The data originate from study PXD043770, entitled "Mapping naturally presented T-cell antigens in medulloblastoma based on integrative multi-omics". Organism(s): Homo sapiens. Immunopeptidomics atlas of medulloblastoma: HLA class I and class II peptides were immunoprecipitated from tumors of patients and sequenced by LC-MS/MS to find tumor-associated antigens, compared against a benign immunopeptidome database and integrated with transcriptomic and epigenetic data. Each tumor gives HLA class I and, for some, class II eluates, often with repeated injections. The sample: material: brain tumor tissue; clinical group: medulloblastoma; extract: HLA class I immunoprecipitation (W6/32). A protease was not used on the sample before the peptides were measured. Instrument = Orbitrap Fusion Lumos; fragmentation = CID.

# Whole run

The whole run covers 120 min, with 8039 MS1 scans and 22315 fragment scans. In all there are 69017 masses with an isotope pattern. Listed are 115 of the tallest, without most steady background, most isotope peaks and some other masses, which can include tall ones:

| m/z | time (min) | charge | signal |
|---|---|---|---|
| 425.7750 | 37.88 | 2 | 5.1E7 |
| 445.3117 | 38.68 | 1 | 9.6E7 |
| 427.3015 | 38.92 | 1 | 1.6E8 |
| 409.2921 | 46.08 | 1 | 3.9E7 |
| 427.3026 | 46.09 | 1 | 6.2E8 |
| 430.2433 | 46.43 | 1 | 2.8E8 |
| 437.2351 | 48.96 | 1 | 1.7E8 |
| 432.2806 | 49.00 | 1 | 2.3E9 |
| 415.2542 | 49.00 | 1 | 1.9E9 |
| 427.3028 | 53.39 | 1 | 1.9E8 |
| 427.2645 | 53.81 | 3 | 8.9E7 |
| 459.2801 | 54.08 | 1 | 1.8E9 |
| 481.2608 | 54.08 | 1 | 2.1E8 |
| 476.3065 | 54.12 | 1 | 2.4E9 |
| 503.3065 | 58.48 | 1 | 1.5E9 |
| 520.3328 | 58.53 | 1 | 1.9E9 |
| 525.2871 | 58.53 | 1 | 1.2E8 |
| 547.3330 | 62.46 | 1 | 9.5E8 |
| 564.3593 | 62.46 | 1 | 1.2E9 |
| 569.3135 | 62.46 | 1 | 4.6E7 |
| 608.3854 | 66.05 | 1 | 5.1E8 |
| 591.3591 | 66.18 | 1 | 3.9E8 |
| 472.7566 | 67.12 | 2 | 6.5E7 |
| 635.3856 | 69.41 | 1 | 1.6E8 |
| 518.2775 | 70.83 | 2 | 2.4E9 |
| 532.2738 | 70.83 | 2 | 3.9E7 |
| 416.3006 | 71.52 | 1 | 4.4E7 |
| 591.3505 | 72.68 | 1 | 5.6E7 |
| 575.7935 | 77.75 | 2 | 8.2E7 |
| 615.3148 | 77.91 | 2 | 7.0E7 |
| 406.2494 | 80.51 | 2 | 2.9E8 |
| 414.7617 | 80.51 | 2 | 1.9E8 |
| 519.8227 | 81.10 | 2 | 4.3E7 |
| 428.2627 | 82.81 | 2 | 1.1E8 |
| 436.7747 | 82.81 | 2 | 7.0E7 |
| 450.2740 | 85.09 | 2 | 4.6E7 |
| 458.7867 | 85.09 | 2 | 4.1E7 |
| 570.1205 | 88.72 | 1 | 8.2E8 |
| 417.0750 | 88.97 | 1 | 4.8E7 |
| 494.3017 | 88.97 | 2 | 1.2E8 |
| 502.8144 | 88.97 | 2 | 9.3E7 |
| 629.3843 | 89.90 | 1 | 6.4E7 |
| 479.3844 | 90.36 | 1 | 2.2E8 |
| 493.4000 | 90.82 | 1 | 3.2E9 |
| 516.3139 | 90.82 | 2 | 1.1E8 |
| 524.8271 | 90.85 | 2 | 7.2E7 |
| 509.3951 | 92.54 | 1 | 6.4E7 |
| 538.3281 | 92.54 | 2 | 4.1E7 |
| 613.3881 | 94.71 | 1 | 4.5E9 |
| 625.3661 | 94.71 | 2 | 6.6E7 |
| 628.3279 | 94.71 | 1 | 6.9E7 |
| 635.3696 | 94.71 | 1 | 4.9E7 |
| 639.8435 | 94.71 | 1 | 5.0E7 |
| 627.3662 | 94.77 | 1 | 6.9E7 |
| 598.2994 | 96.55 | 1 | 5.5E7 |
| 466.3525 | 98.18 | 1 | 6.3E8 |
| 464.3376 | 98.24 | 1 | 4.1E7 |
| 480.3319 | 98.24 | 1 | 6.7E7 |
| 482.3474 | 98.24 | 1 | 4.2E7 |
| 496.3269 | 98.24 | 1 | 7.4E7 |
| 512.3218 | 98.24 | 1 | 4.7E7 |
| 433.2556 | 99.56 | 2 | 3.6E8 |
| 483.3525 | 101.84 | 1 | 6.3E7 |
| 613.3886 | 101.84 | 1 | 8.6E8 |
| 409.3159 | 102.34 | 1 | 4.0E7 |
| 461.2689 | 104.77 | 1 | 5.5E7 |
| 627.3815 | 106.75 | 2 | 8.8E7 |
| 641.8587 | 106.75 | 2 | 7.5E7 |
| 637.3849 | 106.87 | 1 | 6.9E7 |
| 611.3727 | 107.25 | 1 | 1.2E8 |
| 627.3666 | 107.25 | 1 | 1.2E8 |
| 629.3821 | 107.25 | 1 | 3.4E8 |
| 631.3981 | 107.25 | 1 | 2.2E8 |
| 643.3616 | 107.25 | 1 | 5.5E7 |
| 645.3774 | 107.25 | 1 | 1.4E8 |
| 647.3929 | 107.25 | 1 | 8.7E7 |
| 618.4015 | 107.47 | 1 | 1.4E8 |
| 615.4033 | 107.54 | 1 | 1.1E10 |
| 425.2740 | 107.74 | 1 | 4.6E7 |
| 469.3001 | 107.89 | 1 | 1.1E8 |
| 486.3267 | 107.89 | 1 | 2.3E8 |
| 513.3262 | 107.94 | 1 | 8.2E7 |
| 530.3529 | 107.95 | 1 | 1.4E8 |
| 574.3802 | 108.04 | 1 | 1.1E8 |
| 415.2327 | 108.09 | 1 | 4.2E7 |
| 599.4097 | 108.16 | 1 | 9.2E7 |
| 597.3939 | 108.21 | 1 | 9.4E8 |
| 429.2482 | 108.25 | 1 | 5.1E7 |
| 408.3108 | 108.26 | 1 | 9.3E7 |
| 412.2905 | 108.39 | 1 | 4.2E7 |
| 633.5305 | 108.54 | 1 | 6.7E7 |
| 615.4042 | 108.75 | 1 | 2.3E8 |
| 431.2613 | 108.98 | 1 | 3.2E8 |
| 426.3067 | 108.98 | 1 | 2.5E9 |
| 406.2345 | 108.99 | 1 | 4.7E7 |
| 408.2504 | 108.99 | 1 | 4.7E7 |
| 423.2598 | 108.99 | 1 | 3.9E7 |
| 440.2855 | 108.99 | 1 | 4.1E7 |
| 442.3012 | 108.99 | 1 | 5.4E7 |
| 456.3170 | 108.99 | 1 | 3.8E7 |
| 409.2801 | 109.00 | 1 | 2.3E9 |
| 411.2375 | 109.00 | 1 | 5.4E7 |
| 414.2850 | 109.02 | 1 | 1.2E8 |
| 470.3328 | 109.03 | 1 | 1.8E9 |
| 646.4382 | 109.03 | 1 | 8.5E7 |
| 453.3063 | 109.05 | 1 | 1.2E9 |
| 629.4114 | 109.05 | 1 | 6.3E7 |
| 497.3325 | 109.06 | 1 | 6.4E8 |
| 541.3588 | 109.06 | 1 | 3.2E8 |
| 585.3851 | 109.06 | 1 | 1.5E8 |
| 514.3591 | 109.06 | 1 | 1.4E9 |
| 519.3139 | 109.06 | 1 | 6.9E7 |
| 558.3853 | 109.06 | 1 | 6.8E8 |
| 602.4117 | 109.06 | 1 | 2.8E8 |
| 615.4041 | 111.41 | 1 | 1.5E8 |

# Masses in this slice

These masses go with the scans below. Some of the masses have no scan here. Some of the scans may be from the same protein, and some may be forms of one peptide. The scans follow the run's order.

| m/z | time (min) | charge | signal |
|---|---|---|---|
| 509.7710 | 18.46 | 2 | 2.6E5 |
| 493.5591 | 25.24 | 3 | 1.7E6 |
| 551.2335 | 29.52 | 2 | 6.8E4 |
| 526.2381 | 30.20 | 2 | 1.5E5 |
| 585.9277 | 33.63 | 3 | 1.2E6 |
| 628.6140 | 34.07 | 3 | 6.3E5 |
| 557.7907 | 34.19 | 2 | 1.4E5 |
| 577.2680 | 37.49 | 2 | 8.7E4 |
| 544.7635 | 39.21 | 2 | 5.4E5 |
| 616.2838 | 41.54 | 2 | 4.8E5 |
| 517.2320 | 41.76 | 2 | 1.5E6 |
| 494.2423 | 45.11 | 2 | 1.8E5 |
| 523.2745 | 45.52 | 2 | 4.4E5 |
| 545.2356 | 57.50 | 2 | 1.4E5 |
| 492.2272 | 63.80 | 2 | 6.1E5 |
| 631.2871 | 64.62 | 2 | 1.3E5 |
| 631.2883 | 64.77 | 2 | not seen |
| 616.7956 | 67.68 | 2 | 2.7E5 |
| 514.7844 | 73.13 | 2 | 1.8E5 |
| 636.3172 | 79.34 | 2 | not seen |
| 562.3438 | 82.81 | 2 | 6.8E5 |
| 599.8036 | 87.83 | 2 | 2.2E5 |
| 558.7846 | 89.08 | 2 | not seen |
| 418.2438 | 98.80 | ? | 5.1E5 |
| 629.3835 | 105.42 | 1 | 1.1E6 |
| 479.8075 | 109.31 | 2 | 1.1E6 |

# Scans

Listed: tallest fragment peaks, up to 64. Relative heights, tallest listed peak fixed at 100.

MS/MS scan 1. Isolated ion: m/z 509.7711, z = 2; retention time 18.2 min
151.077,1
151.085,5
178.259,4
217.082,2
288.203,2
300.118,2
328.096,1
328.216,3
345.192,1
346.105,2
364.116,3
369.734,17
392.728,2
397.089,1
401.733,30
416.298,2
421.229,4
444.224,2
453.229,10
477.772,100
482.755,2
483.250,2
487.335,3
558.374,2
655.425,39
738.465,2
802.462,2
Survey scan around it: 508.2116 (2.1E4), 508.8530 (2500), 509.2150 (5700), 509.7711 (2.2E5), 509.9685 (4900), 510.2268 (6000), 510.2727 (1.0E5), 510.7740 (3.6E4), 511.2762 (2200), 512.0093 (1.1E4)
Assigned peaks:
prec-64^2: 477.772
y6: 655.425
y7^2: 401.733
y7-64^2: 369.734
b3: 364.116
y4: 487.335
y6^2: 328.216
y3: 416.298
b2: 217.082
y7: 802.462
b8^2: 444.224
y5: 558.374
b3-64: 300.118
y2: 288.203
y7-64: 738.465
b3-18: 346.105
Best candidate: SEM[+15.9949]PAAKRL
Estimated probability: 0.99
Source protein: General transcription factor IIF subunit 1 (GTF2F1, P35269)

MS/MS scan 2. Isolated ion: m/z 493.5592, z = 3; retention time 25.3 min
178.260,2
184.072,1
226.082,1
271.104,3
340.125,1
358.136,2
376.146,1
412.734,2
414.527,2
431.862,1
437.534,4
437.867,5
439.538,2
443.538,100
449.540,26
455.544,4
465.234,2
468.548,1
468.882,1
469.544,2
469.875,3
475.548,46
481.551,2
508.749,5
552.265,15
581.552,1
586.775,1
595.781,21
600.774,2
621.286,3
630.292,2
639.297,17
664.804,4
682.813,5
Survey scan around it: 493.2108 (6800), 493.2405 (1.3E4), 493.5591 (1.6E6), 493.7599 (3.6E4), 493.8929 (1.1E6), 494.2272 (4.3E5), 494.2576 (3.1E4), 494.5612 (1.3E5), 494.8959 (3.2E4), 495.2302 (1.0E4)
Assigned peaks:
y11^2: 595.781
y12^2: 639.297
y10^2: 552.265
y9^2: 508.749
y13^2: 682.813
y13^3: 455.544
b4-18: 271.104
b5-18: 358.136
y12-18^2: 630.292
y8^2: 465.234
b3-18: 184.072
b5: 376.146
y11-18^2: 586.775
Best candidate: GGSSSSSSYGSGRRF
Estimated probability: 0.90
Source protein: Heterogeneous nuclear ribonucleoprotein A1 (HNRNPA1, P09651) (or a close relative)

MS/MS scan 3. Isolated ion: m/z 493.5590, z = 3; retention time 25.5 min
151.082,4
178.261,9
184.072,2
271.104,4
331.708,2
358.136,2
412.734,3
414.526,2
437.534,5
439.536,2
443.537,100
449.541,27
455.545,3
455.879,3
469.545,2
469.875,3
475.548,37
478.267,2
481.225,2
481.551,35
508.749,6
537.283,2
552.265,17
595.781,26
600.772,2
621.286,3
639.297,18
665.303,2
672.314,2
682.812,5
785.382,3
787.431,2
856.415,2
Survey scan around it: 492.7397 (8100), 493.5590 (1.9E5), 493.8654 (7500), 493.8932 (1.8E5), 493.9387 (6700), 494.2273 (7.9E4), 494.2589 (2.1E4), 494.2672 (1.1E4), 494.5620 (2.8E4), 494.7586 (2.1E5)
The same precursor as scan 2 and at about the same time. The peaks in common include that scan's y9^2, y10^2, y11^2, y12^2, y13^2 and y13^3.
Assigned peaks:
y11^2: 595.781
y12^2: 639.297
y10^2: 552.265
y9^2: 508.749
y13^2: 682.812
b4-18: 271.104
y13^3 13C: 455.879
y13^3: 455.545
b5-18: 358.136
b3-18: 184.072
Best candidate: GGSSSSSSYGSGRRF
Estimated probability: 0.90
Source protein: Heterogeneous nuclear ribonucleoprotein A1 (HNRNPA1, P09651) (or a close relative)

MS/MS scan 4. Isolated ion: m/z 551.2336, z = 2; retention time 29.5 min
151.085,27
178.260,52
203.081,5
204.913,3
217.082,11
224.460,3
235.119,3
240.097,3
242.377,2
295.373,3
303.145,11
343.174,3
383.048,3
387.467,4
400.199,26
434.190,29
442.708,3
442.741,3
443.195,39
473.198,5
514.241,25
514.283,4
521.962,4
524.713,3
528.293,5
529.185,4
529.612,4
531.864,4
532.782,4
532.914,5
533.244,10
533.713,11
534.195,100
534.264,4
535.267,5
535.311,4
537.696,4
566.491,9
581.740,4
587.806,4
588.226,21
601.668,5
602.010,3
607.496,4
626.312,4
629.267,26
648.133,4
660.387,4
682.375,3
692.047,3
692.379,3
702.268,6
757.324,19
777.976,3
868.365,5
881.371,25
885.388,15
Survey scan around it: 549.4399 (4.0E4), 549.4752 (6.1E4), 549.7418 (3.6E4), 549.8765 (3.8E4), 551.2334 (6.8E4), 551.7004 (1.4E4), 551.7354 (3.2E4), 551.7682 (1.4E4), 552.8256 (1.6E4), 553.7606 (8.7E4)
Assigned peaks:
y7^2: 443.195
y7-18^2: 434.190
y5: 629.267
y3: 400.199
y4: 514.241
b5: 588.226
y6: 757.324
y7: 885.388
y2: 303.145
b2: 217.082
b6: 702.268
b4: 473.198
y7-17: 868.365
Best candidate: SEQQDNPHF
Estimated probability: 0.99
Source protein: Tetratricopeptide repeat protein 14 (TTC14, Q96N46)

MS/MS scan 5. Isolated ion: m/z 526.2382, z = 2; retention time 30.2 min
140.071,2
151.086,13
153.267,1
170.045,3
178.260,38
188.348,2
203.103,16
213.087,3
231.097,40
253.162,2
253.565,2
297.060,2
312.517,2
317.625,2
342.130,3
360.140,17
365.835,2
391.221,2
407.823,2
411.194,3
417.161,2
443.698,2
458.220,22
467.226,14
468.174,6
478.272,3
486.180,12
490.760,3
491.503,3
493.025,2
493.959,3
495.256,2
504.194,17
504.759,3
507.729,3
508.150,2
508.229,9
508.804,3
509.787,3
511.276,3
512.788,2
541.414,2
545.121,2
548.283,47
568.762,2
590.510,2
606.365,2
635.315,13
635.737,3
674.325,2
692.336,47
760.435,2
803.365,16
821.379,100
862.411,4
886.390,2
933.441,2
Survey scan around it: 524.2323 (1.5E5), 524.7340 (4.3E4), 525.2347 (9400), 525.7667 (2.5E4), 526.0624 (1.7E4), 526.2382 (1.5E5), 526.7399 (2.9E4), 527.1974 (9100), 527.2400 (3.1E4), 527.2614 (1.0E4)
Assigned peaks:
y7: 821.379
y4: 548.283
y6: 692.336
b2: 231.097
b5: 504.194
b3: 360.140
y7-18: 803.365
a2: 203.103
y5: 635.315
b5-18: 486.180
b3-18: 342.130
y7^2: 411.194
b2-18: 213.087
b8: 886.390
y6-18: 674.325
b4: 417.161
b8^2: 443.698
Best candidate: TEEGSPREF
Estimated probability: 0.99
Source protein: Angiopoietin-related protein 2 (ANGPTL2, Q9UKU9)

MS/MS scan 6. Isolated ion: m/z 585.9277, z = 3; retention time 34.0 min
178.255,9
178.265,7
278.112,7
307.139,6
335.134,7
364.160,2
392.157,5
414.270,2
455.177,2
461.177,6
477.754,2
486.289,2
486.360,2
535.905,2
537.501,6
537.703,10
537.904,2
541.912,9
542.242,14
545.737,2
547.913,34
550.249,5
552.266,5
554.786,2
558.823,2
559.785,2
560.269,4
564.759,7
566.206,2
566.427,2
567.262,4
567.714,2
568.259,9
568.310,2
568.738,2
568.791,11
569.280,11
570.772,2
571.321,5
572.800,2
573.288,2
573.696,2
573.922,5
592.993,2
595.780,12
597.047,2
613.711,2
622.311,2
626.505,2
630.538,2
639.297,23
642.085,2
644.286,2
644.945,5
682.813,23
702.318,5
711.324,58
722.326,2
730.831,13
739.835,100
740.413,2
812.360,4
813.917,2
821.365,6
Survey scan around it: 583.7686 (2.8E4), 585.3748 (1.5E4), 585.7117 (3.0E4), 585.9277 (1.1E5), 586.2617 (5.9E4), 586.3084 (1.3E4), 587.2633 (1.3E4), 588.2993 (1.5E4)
Relative to scan 2, this peptide measures about 277.11 Da heavier. Shared peaks include scan 2's y10^2, y11^2, y12^2 and y13^2. Shifted by that mass, divided by the ion's charge: that scan's y13^3 to 547.913 (y16^3 here).
Assigned peaks:
y15^2: 739.835
y14^2: 711.324
y16^3: 547.913
y12^2: 639.297
y13^2: 682.813
y15-18^2: 730.831
y11^2: 595.780
b4: 335.134
b3: 278.112
b6-18: 461.177
y16^2: 821.365
a4: 307.139
y14-18^2: 702.318
y10^2: 552.266
b5: 392.157
y16-18^2: 812.360
a5: 364.160
Best candidate: GGYGGSSSSSSYGSGRRF
Estimated probability: 0.90
Source protein: Heterogeneous nuclear ribonucleoprotein A1 (HNRNPA1, P09651) (or a close relative)

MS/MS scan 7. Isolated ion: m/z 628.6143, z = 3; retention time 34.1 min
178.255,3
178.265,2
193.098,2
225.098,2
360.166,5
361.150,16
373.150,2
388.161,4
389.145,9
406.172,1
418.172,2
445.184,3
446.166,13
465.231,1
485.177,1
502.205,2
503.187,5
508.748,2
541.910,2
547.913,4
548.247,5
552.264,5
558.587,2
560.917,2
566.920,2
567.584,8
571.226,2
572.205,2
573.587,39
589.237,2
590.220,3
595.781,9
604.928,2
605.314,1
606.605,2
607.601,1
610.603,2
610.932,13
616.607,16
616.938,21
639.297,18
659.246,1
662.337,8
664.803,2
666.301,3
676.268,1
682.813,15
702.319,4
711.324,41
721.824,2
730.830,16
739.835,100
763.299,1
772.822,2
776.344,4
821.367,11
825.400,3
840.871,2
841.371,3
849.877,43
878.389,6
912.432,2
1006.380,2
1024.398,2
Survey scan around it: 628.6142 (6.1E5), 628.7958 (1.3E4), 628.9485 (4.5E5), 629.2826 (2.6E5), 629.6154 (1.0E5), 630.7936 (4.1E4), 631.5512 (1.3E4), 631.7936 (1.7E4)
Against scan 6, the neutral mass is about 128.06 Da heavier. The peaks in common include that scan's y10^2, y11^2, y12^2, y13^2, y14^2, y15^2, y16^2 and y16^3. Shifted by that mass: that scan's b3 to 406.172 (b4 here).
Assigned peaks:
y15^2: 739.835
y17^2: 849.877
y14^2: 711.324
y12^2: 639.297
y15-18^2: 730.830
y13^2: 682.813
b5-17: 446.166
y16^2: 821.367
y11^2: 595.781
b4-17: 389.145
y6-17: 662.337
y18^2: 878.389
b6-17: 503.187
y16^3 13C: 548.247
y10^2: 552.264
y14-18^2: 702.319
b4-18: 388.161
y16^3: 547.913
b7-17: 590.220
y17-17^2: 841.371
y7-17: 825.400
b5-18: 445.184
y17^3: 566.920
y9^2: 508.748
b3-18: 225.098
y17-18^2: 840.871
b6-18: 502.205
b17-18^2: 772.822
b12-18: 1024.398
b7-18: 589.237
y8-17: 912.432
y5-17: 605.314
b4: 406.172
b9-18: 763.299
y8^2: 465.231
b8-18: 676.268
Best candidate: QGGYGGSSSSSSYGSGRRF
Estimated probability: 0.99
Source protein: Heterogeneous nuclear ribonucleoprotein A1 (HNRNPA1, P09651) (or a close relative)

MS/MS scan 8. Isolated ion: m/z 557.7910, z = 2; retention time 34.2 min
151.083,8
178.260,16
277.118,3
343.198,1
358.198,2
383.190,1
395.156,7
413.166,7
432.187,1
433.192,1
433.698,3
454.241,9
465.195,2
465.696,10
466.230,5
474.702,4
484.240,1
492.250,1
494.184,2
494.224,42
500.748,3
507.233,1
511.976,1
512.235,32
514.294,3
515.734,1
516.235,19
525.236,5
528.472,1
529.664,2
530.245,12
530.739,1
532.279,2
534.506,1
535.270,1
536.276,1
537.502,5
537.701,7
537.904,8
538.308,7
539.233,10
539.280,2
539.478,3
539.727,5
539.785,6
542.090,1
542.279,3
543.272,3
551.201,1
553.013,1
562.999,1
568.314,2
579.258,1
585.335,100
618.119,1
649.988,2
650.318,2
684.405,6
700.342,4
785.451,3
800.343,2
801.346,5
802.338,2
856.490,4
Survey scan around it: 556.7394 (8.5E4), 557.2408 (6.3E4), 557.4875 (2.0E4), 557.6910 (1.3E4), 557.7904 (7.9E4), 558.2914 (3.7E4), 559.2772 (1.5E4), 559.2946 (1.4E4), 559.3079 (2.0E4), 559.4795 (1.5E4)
Assigned peaks:
y5: 585.335
b5-18: 512.235
b5: 530.245
int. PNNK: 454.241
b4-18: 413.166
y6: 684.405
y8: 856.490
y7: 785.451
y5-17: 568.314
Best candidate: EEATVPNNKI
Estimated probability: 0.99
Source protein: L-lactate dehydrogenase B chain (LDHB, P07195)

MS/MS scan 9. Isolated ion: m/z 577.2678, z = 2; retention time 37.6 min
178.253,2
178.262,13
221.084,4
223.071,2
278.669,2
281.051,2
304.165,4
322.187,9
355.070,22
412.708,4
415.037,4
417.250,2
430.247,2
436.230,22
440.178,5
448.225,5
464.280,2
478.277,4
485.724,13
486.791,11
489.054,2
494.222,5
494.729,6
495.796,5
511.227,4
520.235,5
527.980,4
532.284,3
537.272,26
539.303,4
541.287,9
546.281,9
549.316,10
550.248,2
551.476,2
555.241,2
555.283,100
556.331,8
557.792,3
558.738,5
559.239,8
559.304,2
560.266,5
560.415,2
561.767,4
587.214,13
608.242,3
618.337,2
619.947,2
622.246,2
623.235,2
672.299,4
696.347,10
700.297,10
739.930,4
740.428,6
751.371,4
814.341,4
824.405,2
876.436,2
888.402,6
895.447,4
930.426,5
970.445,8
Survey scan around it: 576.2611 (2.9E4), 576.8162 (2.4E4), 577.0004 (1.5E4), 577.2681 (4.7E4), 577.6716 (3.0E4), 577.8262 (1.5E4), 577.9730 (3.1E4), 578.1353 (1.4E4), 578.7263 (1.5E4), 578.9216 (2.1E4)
Assigned peaks:
y3: 436.230
b5-18: 587.214
b8-18^2: 485.724
y5: 696.347
y4: 549.316
b6-18: 700.297
y2: 322.187
b8-18: 970.445
b8^2: 494.729
b4-18: 440.178
y7^2: 448.225
y7: 895.447
y6^2: 412.708
b7-18: 814.341
y4-17: 532.284
y6: 824.405
Best candidate: EEAQM[+15.9949]INRF
Estimated probability: 0.99
Source protein: Ankyrin repeat and SOCS box protein 6 (ASB6, Q9NWX5)

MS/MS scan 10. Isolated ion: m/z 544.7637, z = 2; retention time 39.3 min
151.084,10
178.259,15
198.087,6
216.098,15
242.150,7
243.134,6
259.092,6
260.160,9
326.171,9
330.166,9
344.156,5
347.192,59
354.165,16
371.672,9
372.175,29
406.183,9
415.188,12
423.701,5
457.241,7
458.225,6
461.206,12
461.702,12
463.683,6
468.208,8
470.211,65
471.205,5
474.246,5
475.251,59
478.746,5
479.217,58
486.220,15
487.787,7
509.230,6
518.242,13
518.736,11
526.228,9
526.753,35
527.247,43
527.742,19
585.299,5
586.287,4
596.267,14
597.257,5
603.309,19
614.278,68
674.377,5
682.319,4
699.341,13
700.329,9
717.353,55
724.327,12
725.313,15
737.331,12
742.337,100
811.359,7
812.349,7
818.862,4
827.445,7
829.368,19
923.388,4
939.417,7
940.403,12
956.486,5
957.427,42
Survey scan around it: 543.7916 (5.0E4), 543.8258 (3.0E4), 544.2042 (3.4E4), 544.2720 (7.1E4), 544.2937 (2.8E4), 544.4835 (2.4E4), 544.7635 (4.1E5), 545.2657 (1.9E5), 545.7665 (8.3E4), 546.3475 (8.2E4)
Assigned peaks:
b6: 742.337
b5: 614.278
y4: 475.251
y3: 347.192
y6: 717.353
b8: 957.427
b3: 372.175
y5: 603.309
b7: 829.368
b3-18: 354.165
b4: 486.220
int. QS: 216.098
b6-17: 725.313
b5-18: 596.267
y6-18: 699.341
b8-17: 940.403
b6-18: 724.327
y6-17: 700.329
y3-17: 330.166
y2: 260.160
b4-18: 468.208
b7-17: 812.349
b8-18: 939.417
y2-18: 242.150
y4-18: 457.241
b7-18: 811.359
y4-17: 458.225
y2-17: 243.134
b2: 259.092
int. QS-18: 198.087
y5-18: 585.299
b5-17: 597.257
int. QQS: 344.156
y5-17: 586.287
Best candidate: EEINQQSQL
Estimated probability: 0.99
Source protein: Kinesin-1 heavy chain (KIF5B, P33176)

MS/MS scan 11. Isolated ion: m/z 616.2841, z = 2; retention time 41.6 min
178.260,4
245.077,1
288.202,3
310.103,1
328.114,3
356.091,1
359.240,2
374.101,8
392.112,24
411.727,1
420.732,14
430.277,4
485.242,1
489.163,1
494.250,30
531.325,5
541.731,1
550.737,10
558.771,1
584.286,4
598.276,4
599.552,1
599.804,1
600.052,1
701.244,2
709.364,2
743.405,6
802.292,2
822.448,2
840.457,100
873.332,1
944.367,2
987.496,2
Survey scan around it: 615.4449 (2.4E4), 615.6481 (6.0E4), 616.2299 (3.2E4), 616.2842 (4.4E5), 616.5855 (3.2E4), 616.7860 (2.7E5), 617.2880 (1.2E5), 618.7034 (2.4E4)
Assigned peaks:
y8: 840.457
y9^2: 494.250
b3: 392.112
y8^2: 420.732
b10^2: 550.737
b3-18: 374.101
y7: 743.405
y5: 531.325
prec-64^2: 584.286
y4: 430.277
y2: 288.202
b3-64: 328.114
y8-18: 822.448
b9: 944.367
y3: 359.240
b6: 701.244
b7: 802.292
y9: 987.496
b10-18^2: 541.731
b8: 873.332
y9-18^2: 485.242
b2: 245.077
b4: 489.163
y10^2: 558.771
y8-18^2: 411.727
Best candidate: DEM[+15.9949]PPDTAARL
Estimated probability: 0.99
Source protein: Set1/Ash2 histone methyltransferase complex subunit ASH2 (ASH2L, Q9UBL3)

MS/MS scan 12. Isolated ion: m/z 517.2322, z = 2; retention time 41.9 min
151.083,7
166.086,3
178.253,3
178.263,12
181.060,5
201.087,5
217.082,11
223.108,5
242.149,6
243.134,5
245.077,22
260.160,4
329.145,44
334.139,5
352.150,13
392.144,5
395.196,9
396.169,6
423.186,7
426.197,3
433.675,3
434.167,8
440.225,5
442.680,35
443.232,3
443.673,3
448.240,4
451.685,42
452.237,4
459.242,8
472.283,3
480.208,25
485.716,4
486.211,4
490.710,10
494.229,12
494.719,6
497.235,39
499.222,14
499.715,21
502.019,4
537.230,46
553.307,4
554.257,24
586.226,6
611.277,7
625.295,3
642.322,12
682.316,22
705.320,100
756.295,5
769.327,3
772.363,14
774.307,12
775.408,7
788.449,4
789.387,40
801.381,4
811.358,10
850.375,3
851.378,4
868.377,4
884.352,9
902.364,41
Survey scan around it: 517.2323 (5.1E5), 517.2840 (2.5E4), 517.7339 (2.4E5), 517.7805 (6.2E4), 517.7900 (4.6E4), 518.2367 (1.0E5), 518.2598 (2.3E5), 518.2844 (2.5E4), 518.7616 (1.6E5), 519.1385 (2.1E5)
Assigned peaks:
y8: 705.320
y6: 537.230
b3: 329.145
b5: 497.235
y5: 480.208
b6: 554.257
b8: 682.316
y3: 352.150
b9: 811.358
y4: 423.186
b7: 611.277
y3-18: 334.139
y2: 223.108
b2: 201.087
b10: 868.377
b10-18: 850.375
y1: 166.086
b4: 426.197
Best candidate: AEQPAGGAEGF
Estimated probability: 0.99
Source protein: Golgi reassembly-stacking protein 1 (GORASP1, Q9BQQ3)

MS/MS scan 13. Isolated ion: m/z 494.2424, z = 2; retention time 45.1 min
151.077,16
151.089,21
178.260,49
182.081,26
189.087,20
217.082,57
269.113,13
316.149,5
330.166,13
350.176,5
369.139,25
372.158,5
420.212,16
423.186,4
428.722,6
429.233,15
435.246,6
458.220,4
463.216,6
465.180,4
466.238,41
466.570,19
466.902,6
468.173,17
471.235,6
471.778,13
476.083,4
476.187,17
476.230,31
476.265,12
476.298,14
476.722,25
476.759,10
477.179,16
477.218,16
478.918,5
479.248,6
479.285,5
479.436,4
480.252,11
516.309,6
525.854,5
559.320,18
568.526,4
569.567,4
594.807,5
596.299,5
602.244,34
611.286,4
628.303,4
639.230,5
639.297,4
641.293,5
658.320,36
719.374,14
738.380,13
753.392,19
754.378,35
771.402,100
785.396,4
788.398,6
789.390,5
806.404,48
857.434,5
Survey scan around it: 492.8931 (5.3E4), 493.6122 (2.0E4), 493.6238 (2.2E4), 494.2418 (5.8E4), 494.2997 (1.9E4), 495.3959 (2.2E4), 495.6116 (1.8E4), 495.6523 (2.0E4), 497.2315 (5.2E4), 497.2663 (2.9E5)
Assigned peaks:
y6: 771.402
b2: 217.082
b7: 806.404
y5: 658.320
y6-17: 754.378
y1: 182.081
a2: 189.087
y6-18: 753.392
b6: 719.374
b3: 330.166
y2: 269.113
b7-18: 788.398
y5-17: 641.293
Best candidate: SEIKFNSY
Estimated probability: 0.98
Source protein: Inactive tyrosine-protein kinase PEAK1 (PEAK1, Q9H792)

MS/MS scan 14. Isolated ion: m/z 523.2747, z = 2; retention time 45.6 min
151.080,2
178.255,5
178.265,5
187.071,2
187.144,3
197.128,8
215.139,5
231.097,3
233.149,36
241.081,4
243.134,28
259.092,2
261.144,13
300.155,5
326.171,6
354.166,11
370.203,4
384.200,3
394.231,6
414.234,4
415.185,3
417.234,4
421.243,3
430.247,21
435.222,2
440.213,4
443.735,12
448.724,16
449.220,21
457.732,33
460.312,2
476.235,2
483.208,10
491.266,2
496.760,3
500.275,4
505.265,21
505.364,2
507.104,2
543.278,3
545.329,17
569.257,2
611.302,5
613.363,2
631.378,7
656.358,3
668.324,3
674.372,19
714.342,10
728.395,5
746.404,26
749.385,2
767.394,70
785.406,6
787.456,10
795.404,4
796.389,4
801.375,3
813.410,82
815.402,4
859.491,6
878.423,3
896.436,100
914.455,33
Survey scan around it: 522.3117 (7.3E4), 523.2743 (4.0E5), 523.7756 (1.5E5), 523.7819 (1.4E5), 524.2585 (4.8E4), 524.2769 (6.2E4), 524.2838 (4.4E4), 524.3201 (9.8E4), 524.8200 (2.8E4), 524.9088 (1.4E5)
Assigned peaks:
b8-18: 896.436
b7-18: 767.394
b8^2: 457.732
b8: 914.455
y2-18: 243.134
y6: 674.372
y5: 545.329
b8-18^2: 448.724
y2: 261.144
b3-18: 354.166
y7: 787.456
b4-18: 483.208
b7: 785.406
y7^2: 394.231
b5-18: 611.302
int. EIEK: 500.275
int. EKGV: 414.234
y4: 417.234
b2-18: 241.081
b6-18: 668.324
y6-18: 656.358
b7-18^2: 384.200
a2: 231.097
b2: 259.092
Best candidate: EEIEKGVEI
Estimated probability: 0.99
Source protein: Phosphopantothenate--cysteine ligase (PPCS, Q9HAB8)
Further peaks fit a co-eluting peptide: GEIDGNKVTL [z=2] - b2 187.071, y2 233.149, b3 300.155, b4 415.185, y4 460.312, y6 631.378, b7 714.342, y7 746.404, b8 813.410, y8 859.491

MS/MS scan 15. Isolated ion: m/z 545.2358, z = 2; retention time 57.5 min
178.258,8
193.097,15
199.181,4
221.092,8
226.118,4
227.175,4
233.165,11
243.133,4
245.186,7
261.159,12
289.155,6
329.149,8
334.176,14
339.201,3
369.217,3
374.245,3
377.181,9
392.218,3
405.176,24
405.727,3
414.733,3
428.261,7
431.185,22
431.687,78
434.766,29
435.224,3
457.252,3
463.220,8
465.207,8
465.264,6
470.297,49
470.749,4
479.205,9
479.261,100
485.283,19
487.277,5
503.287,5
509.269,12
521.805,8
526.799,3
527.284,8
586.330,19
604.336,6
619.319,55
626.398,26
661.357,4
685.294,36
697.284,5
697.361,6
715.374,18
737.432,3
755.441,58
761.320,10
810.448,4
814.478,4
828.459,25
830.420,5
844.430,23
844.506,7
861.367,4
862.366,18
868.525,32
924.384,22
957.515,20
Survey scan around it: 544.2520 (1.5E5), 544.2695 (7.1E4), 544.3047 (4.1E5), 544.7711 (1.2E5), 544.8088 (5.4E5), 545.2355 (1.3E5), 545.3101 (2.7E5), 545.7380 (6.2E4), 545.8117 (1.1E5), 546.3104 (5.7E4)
Assigned peaks:
y7: 685.294
b4: 405.176
b10: 924.384
b9: 761.320
a4: 377.181
y2: 329.149
Best candidate: SGPYGGGGQYF
Estimated probability: 0.90
Source protein: Heterogeneous nuclear ribonucleoprotein A1 (HNRNPA1, P09651) (or a close relative)

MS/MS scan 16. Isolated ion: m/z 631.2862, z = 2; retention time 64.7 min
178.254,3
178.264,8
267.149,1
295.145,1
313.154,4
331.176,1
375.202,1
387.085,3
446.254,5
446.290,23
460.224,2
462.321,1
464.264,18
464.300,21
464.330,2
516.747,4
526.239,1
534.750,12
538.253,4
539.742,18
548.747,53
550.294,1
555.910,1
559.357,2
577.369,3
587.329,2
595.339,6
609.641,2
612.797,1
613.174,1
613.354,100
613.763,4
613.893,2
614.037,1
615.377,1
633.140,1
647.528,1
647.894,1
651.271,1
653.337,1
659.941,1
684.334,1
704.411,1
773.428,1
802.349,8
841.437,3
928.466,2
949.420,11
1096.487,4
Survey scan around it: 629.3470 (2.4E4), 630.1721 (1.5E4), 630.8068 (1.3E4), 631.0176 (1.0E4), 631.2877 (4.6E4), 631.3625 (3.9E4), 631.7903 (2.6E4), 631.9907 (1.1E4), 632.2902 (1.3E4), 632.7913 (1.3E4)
Assigned peaks:
b8^2: 548.747
b8-18^2: 539.742
b7: 949.420
b6: 802.349
y2: 313.154
b8: 1096.487
y3: 460.224
y2-18: 295.145
Best candidate: WDRSQEFFF
Estimated probability: 0.40
Runners-up: GEM[+15.9949]SPQRFFF 0.40

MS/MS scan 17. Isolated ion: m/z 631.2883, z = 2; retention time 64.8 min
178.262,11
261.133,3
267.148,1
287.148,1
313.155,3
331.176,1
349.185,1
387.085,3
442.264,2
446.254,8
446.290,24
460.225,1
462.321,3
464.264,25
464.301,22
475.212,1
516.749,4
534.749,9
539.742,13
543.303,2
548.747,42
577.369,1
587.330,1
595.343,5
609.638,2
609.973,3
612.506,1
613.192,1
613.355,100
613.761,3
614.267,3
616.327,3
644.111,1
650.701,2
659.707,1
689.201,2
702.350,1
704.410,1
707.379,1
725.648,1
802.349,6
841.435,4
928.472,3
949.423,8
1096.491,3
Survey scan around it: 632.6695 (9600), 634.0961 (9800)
Assigned peaks:
b9^2: 548.747
b9-18^2: 539.742
b8: 949.423
b7: 802.349
y6: 841.435
y4: 616.327
y2: 313.155
y7: 928.472
b9: 1096.491
y3: 460.225
b8^2: 475.212
Best candidate: GEM[+15.9949]SPQRFFF
Estimated probability: 0.99
Source protein: Pleckstrin homology domain-containing family G member 3 (PLEKHG3, A1L390)

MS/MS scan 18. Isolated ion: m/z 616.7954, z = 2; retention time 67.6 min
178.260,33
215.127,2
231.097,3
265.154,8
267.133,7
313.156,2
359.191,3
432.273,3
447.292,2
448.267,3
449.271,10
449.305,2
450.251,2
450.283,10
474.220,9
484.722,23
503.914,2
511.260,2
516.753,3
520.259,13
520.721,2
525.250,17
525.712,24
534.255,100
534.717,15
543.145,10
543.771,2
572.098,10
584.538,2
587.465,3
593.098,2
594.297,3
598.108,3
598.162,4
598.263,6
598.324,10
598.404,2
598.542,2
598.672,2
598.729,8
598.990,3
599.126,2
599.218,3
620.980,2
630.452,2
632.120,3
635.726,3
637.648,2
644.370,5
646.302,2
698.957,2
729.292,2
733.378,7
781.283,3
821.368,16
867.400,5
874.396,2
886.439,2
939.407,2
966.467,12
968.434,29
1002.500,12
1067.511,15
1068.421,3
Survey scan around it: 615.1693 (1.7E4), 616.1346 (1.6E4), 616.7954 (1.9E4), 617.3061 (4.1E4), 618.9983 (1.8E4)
Assigned peaks:
b9^2: 534.255
b8: 968.434
b8^2: 484.722
b9-18^2: 525.250
b7: 821.368
b9: 1067.511
y8: 1002.500
b4: 474.220
y2: 265.154
b3: 359.191
b2: 231.097
y7: 874.396
Best candidate: TEKDPSYFVF
Estimated probability: 0.99
Source protein: Prolyl endopeptidase-like (PREPL, Q4J6C6)

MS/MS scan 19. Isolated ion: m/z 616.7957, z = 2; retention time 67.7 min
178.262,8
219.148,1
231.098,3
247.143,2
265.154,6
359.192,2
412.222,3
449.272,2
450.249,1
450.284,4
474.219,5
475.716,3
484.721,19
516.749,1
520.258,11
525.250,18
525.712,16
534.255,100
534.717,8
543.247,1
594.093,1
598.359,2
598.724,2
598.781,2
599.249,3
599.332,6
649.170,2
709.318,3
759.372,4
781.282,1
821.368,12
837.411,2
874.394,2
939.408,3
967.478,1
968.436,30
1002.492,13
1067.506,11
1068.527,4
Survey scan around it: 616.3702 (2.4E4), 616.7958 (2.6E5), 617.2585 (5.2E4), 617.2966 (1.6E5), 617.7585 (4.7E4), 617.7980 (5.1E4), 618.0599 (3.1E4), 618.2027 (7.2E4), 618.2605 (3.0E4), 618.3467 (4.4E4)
The same precursor as scan 18 and at about the same time. The peaks in common include that scan's b7, b8, b8^2, b9, b9^2, y2, y7 and y8.
Assigned peaks:
b9^2: 534.255
b8: 968.436
b8^2: 484.721
b9-18^2: 525.250
y8: 1002.492
b7: 821.368
b9: 1067.506
y2: 265.154
b4: 474.219
y6: 759.372
b2: 231.098
y3: 412.222
b8-18^2: 475.716
y7: 874.394
b3: 359.192
y2-18: 247.143
Best candidate: TEKDPSYFVF
Estimated probability: 0.99
Source protein: Prolyl endopeptidase-like (PREPL, Q4J6C6)

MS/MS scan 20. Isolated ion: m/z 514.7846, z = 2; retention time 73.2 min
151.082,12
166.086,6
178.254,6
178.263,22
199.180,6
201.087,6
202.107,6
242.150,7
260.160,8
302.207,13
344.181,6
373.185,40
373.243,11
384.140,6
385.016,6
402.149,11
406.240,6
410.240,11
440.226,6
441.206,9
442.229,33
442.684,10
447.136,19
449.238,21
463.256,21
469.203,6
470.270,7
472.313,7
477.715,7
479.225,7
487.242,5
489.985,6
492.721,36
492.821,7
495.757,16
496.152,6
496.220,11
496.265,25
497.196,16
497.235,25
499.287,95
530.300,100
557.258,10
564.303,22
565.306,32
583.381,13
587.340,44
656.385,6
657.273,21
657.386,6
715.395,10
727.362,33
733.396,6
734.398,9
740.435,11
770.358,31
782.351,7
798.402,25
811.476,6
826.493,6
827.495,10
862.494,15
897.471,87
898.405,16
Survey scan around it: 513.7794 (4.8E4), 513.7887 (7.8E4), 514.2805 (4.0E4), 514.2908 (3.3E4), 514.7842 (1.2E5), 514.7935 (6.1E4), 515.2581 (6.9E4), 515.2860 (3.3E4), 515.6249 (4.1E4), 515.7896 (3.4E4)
Assigned peaks:
b10: 897.471
y6: 587.340
b8: 727.362
b5: 442.229
b9: 798.402
y3: 302.207
b6: 557.258
y8: 715.395
int. IGA: 242.150
y5: 472.313
b2: 201.087
Best candidate: AEIGADGIAVI
Estimated probability: 0.98
Source protein: N-acetylneuraminate lyase (NPL, Q9BXD5)

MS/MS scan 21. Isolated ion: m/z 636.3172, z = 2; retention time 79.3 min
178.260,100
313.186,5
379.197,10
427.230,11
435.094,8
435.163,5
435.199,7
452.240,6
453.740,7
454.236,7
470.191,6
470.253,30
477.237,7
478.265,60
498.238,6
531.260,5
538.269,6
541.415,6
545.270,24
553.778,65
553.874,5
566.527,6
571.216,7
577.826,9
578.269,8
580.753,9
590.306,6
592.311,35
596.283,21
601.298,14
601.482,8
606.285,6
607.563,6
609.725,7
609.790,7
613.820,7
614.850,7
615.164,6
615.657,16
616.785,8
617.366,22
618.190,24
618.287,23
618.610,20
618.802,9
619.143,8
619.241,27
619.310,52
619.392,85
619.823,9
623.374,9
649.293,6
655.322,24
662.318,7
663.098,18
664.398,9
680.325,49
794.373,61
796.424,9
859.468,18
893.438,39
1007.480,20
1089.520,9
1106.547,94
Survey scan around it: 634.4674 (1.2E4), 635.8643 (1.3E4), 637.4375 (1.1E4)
Assigned peaks:
b11: 1106.547
b8: 794.373
y4: 478.265
b7: 680.325
b9: 893.438
y5: 592.311
b10: 1007.480
y8: 859.468
int. NVNV: 427.230
y3: 379.197
b11-17: 1089.520
b7-18: 662.318
b5: 470.191
int. VNV: 313.186
Best candidate: AEPDGPLNVNVF
Estimated probability: 0.99
Source protein: Protein eva-1 homolog B (EVA1B, Q9NVM1)

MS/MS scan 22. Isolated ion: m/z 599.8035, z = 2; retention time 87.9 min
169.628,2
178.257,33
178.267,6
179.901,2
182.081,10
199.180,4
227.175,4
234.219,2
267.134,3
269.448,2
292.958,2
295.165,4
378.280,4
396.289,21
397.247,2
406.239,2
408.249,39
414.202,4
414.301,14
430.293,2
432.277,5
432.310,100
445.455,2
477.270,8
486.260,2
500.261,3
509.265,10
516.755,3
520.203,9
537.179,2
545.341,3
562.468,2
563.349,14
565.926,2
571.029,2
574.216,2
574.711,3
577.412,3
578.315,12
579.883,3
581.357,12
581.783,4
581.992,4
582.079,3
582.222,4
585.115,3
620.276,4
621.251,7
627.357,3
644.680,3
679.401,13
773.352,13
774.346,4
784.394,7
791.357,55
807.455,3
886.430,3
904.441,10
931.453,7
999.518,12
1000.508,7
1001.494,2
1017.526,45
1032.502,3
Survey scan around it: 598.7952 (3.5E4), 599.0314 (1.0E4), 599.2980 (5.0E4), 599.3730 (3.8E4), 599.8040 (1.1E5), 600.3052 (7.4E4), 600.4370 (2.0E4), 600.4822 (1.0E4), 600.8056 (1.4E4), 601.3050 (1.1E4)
Assigned peaks:
b7: 791.357
b9: 1017.526
y3: 408.249
y6: 679.401
b7-18: 773.352
b9-18: 999.518
b8: 904.441
y1: 182.081
b4: 520.203
b5: 621.251
y2: 295.165
int. IL: 227.175
int. IL-28: 199.180
y7: 807.455
b8-18: 886.430
Best candidate: DEFQTGILIY
Estimated probability: 0.99
Source protein: Inactive tyrosine-protein kinase PEAK1 (PEAK1, Q9H792) (or a close relative)

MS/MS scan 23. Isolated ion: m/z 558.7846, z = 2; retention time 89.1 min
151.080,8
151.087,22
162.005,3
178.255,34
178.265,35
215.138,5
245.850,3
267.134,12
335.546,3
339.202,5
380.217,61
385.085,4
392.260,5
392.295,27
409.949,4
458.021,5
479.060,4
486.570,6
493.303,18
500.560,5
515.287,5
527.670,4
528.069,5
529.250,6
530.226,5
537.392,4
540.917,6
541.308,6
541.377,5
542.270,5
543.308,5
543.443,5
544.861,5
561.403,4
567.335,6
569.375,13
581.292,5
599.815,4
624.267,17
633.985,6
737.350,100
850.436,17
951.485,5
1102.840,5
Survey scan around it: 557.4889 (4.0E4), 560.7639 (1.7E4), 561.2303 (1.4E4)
Assigned peaks:
b6: 737.350
y3: 380.217
y4: 493.303
b5: 624.267
b7: 850.436
y2: 267.134
b8: 951.485
int. IT: 215.138
Best candidate: AYPEYLITF
Estimated probability: 0.99
Source protein: Protein mono-ADP-ribosyltransferase PARP14 (PARP14, Q460N5) (or a close relative)

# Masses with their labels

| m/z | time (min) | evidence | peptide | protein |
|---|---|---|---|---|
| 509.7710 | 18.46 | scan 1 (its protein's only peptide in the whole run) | SEM[+15.9949]PAAKRL | GTF2F1 (rests on one peptide) |
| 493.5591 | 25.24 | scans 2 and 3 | GGSSSSSSYGSGRRF | HNRNPA1 (or a close relative) |
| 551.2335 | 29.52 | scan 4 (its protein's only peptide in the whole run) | SEQQDNPHF | TTC14 (rests on one peptide) |
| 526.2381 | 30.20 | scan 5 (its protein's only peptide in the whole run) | TEEGSPREF | ANGPTL2 (rests on one peptide) |
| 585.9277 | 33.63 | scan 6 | GGYGGSSSSSSYGSGRRF | HNRNPA1 (or a close relative) |
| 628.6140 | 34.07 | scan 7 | QGGYGGSSSSSSYGSGRRF | HNRNPA1 (or a close relative) |
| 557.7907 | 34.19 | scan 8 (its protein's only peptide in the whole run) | EEATVPNNKI | LDHB (rests on one peptide) |
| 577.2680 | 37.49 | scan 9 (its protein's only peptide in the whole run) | EEAQM[+15.9949]INRF | ASB6 (rests on one peptide) |
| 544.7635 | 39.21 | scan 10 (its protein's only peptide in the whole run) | EEINQQSQL | KIF5B (rests on one peptide) |
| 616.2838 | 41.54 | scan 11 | DEM[+15.9949]PPDTAARL | ASH2L |
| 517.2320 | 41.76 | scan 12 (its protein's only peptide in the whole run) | AEQPAGGAEGF | GORASP1 (rests on one peptide) |
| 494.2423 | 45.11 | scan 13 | SEIKFNSY | PEAK1 |
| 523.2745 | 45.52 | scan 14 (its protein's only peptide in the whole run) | EEIEKGVEI | PPCS (rests on one peptide) |
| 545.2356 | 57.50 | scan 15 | SGPYGGGGQYF | HNRNPA1 (or a close relative) |
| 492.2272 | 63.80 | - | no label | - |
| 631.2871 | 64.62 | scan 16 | WDRSQEFFF (only a guess) | - |
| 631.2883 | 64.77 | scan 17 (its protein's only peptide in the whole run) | GEM[+15.9949]SPQRFFF | PLEKHG3 (rests on one peptide) |
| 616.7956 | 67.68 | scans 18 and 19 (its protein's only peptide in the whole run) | TEKDPSYFVF | PREPL (rests on one peptide) |
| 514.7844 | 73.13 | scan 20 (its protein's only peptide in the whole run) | AEIGADGIAVI | NPL (rests on one peptide) |
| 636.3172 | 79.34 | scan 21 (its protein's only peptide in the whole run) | AEPDGPLNVNVF | EVA1B (rests on one peptide) |
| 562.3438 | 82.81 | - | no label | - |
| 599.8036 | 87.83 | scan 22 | DEFQTGILIY | PEAK1 (or a close relative) |
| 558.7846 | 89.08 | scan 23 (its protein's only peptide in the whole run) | AYPEYLITF | PARP14 (or a close relative) (rests on one peptide) |
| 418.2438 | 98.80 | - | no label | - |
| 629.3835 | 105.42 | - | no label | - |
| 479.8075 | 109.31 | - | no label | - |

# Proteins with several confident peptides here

- Scans 2, 3, 6, 7 and 15: 4 peptides of Heterogeneous nuclear ribonucleoprotein A1 (HNRNPA1, P09651). These scans cover residues 338-348 and 354-372 of its 372 residues. Each could also come from a close relative.
- Scans 13 and 22: 2 peptides of Inactive tyrosine-protein kinase PEAK1 (PEAK1, Q9H792). These scans cover residues 591-598 and 1591-1600 of its 1746 residues. 1 of the peptides could also come from a close relative.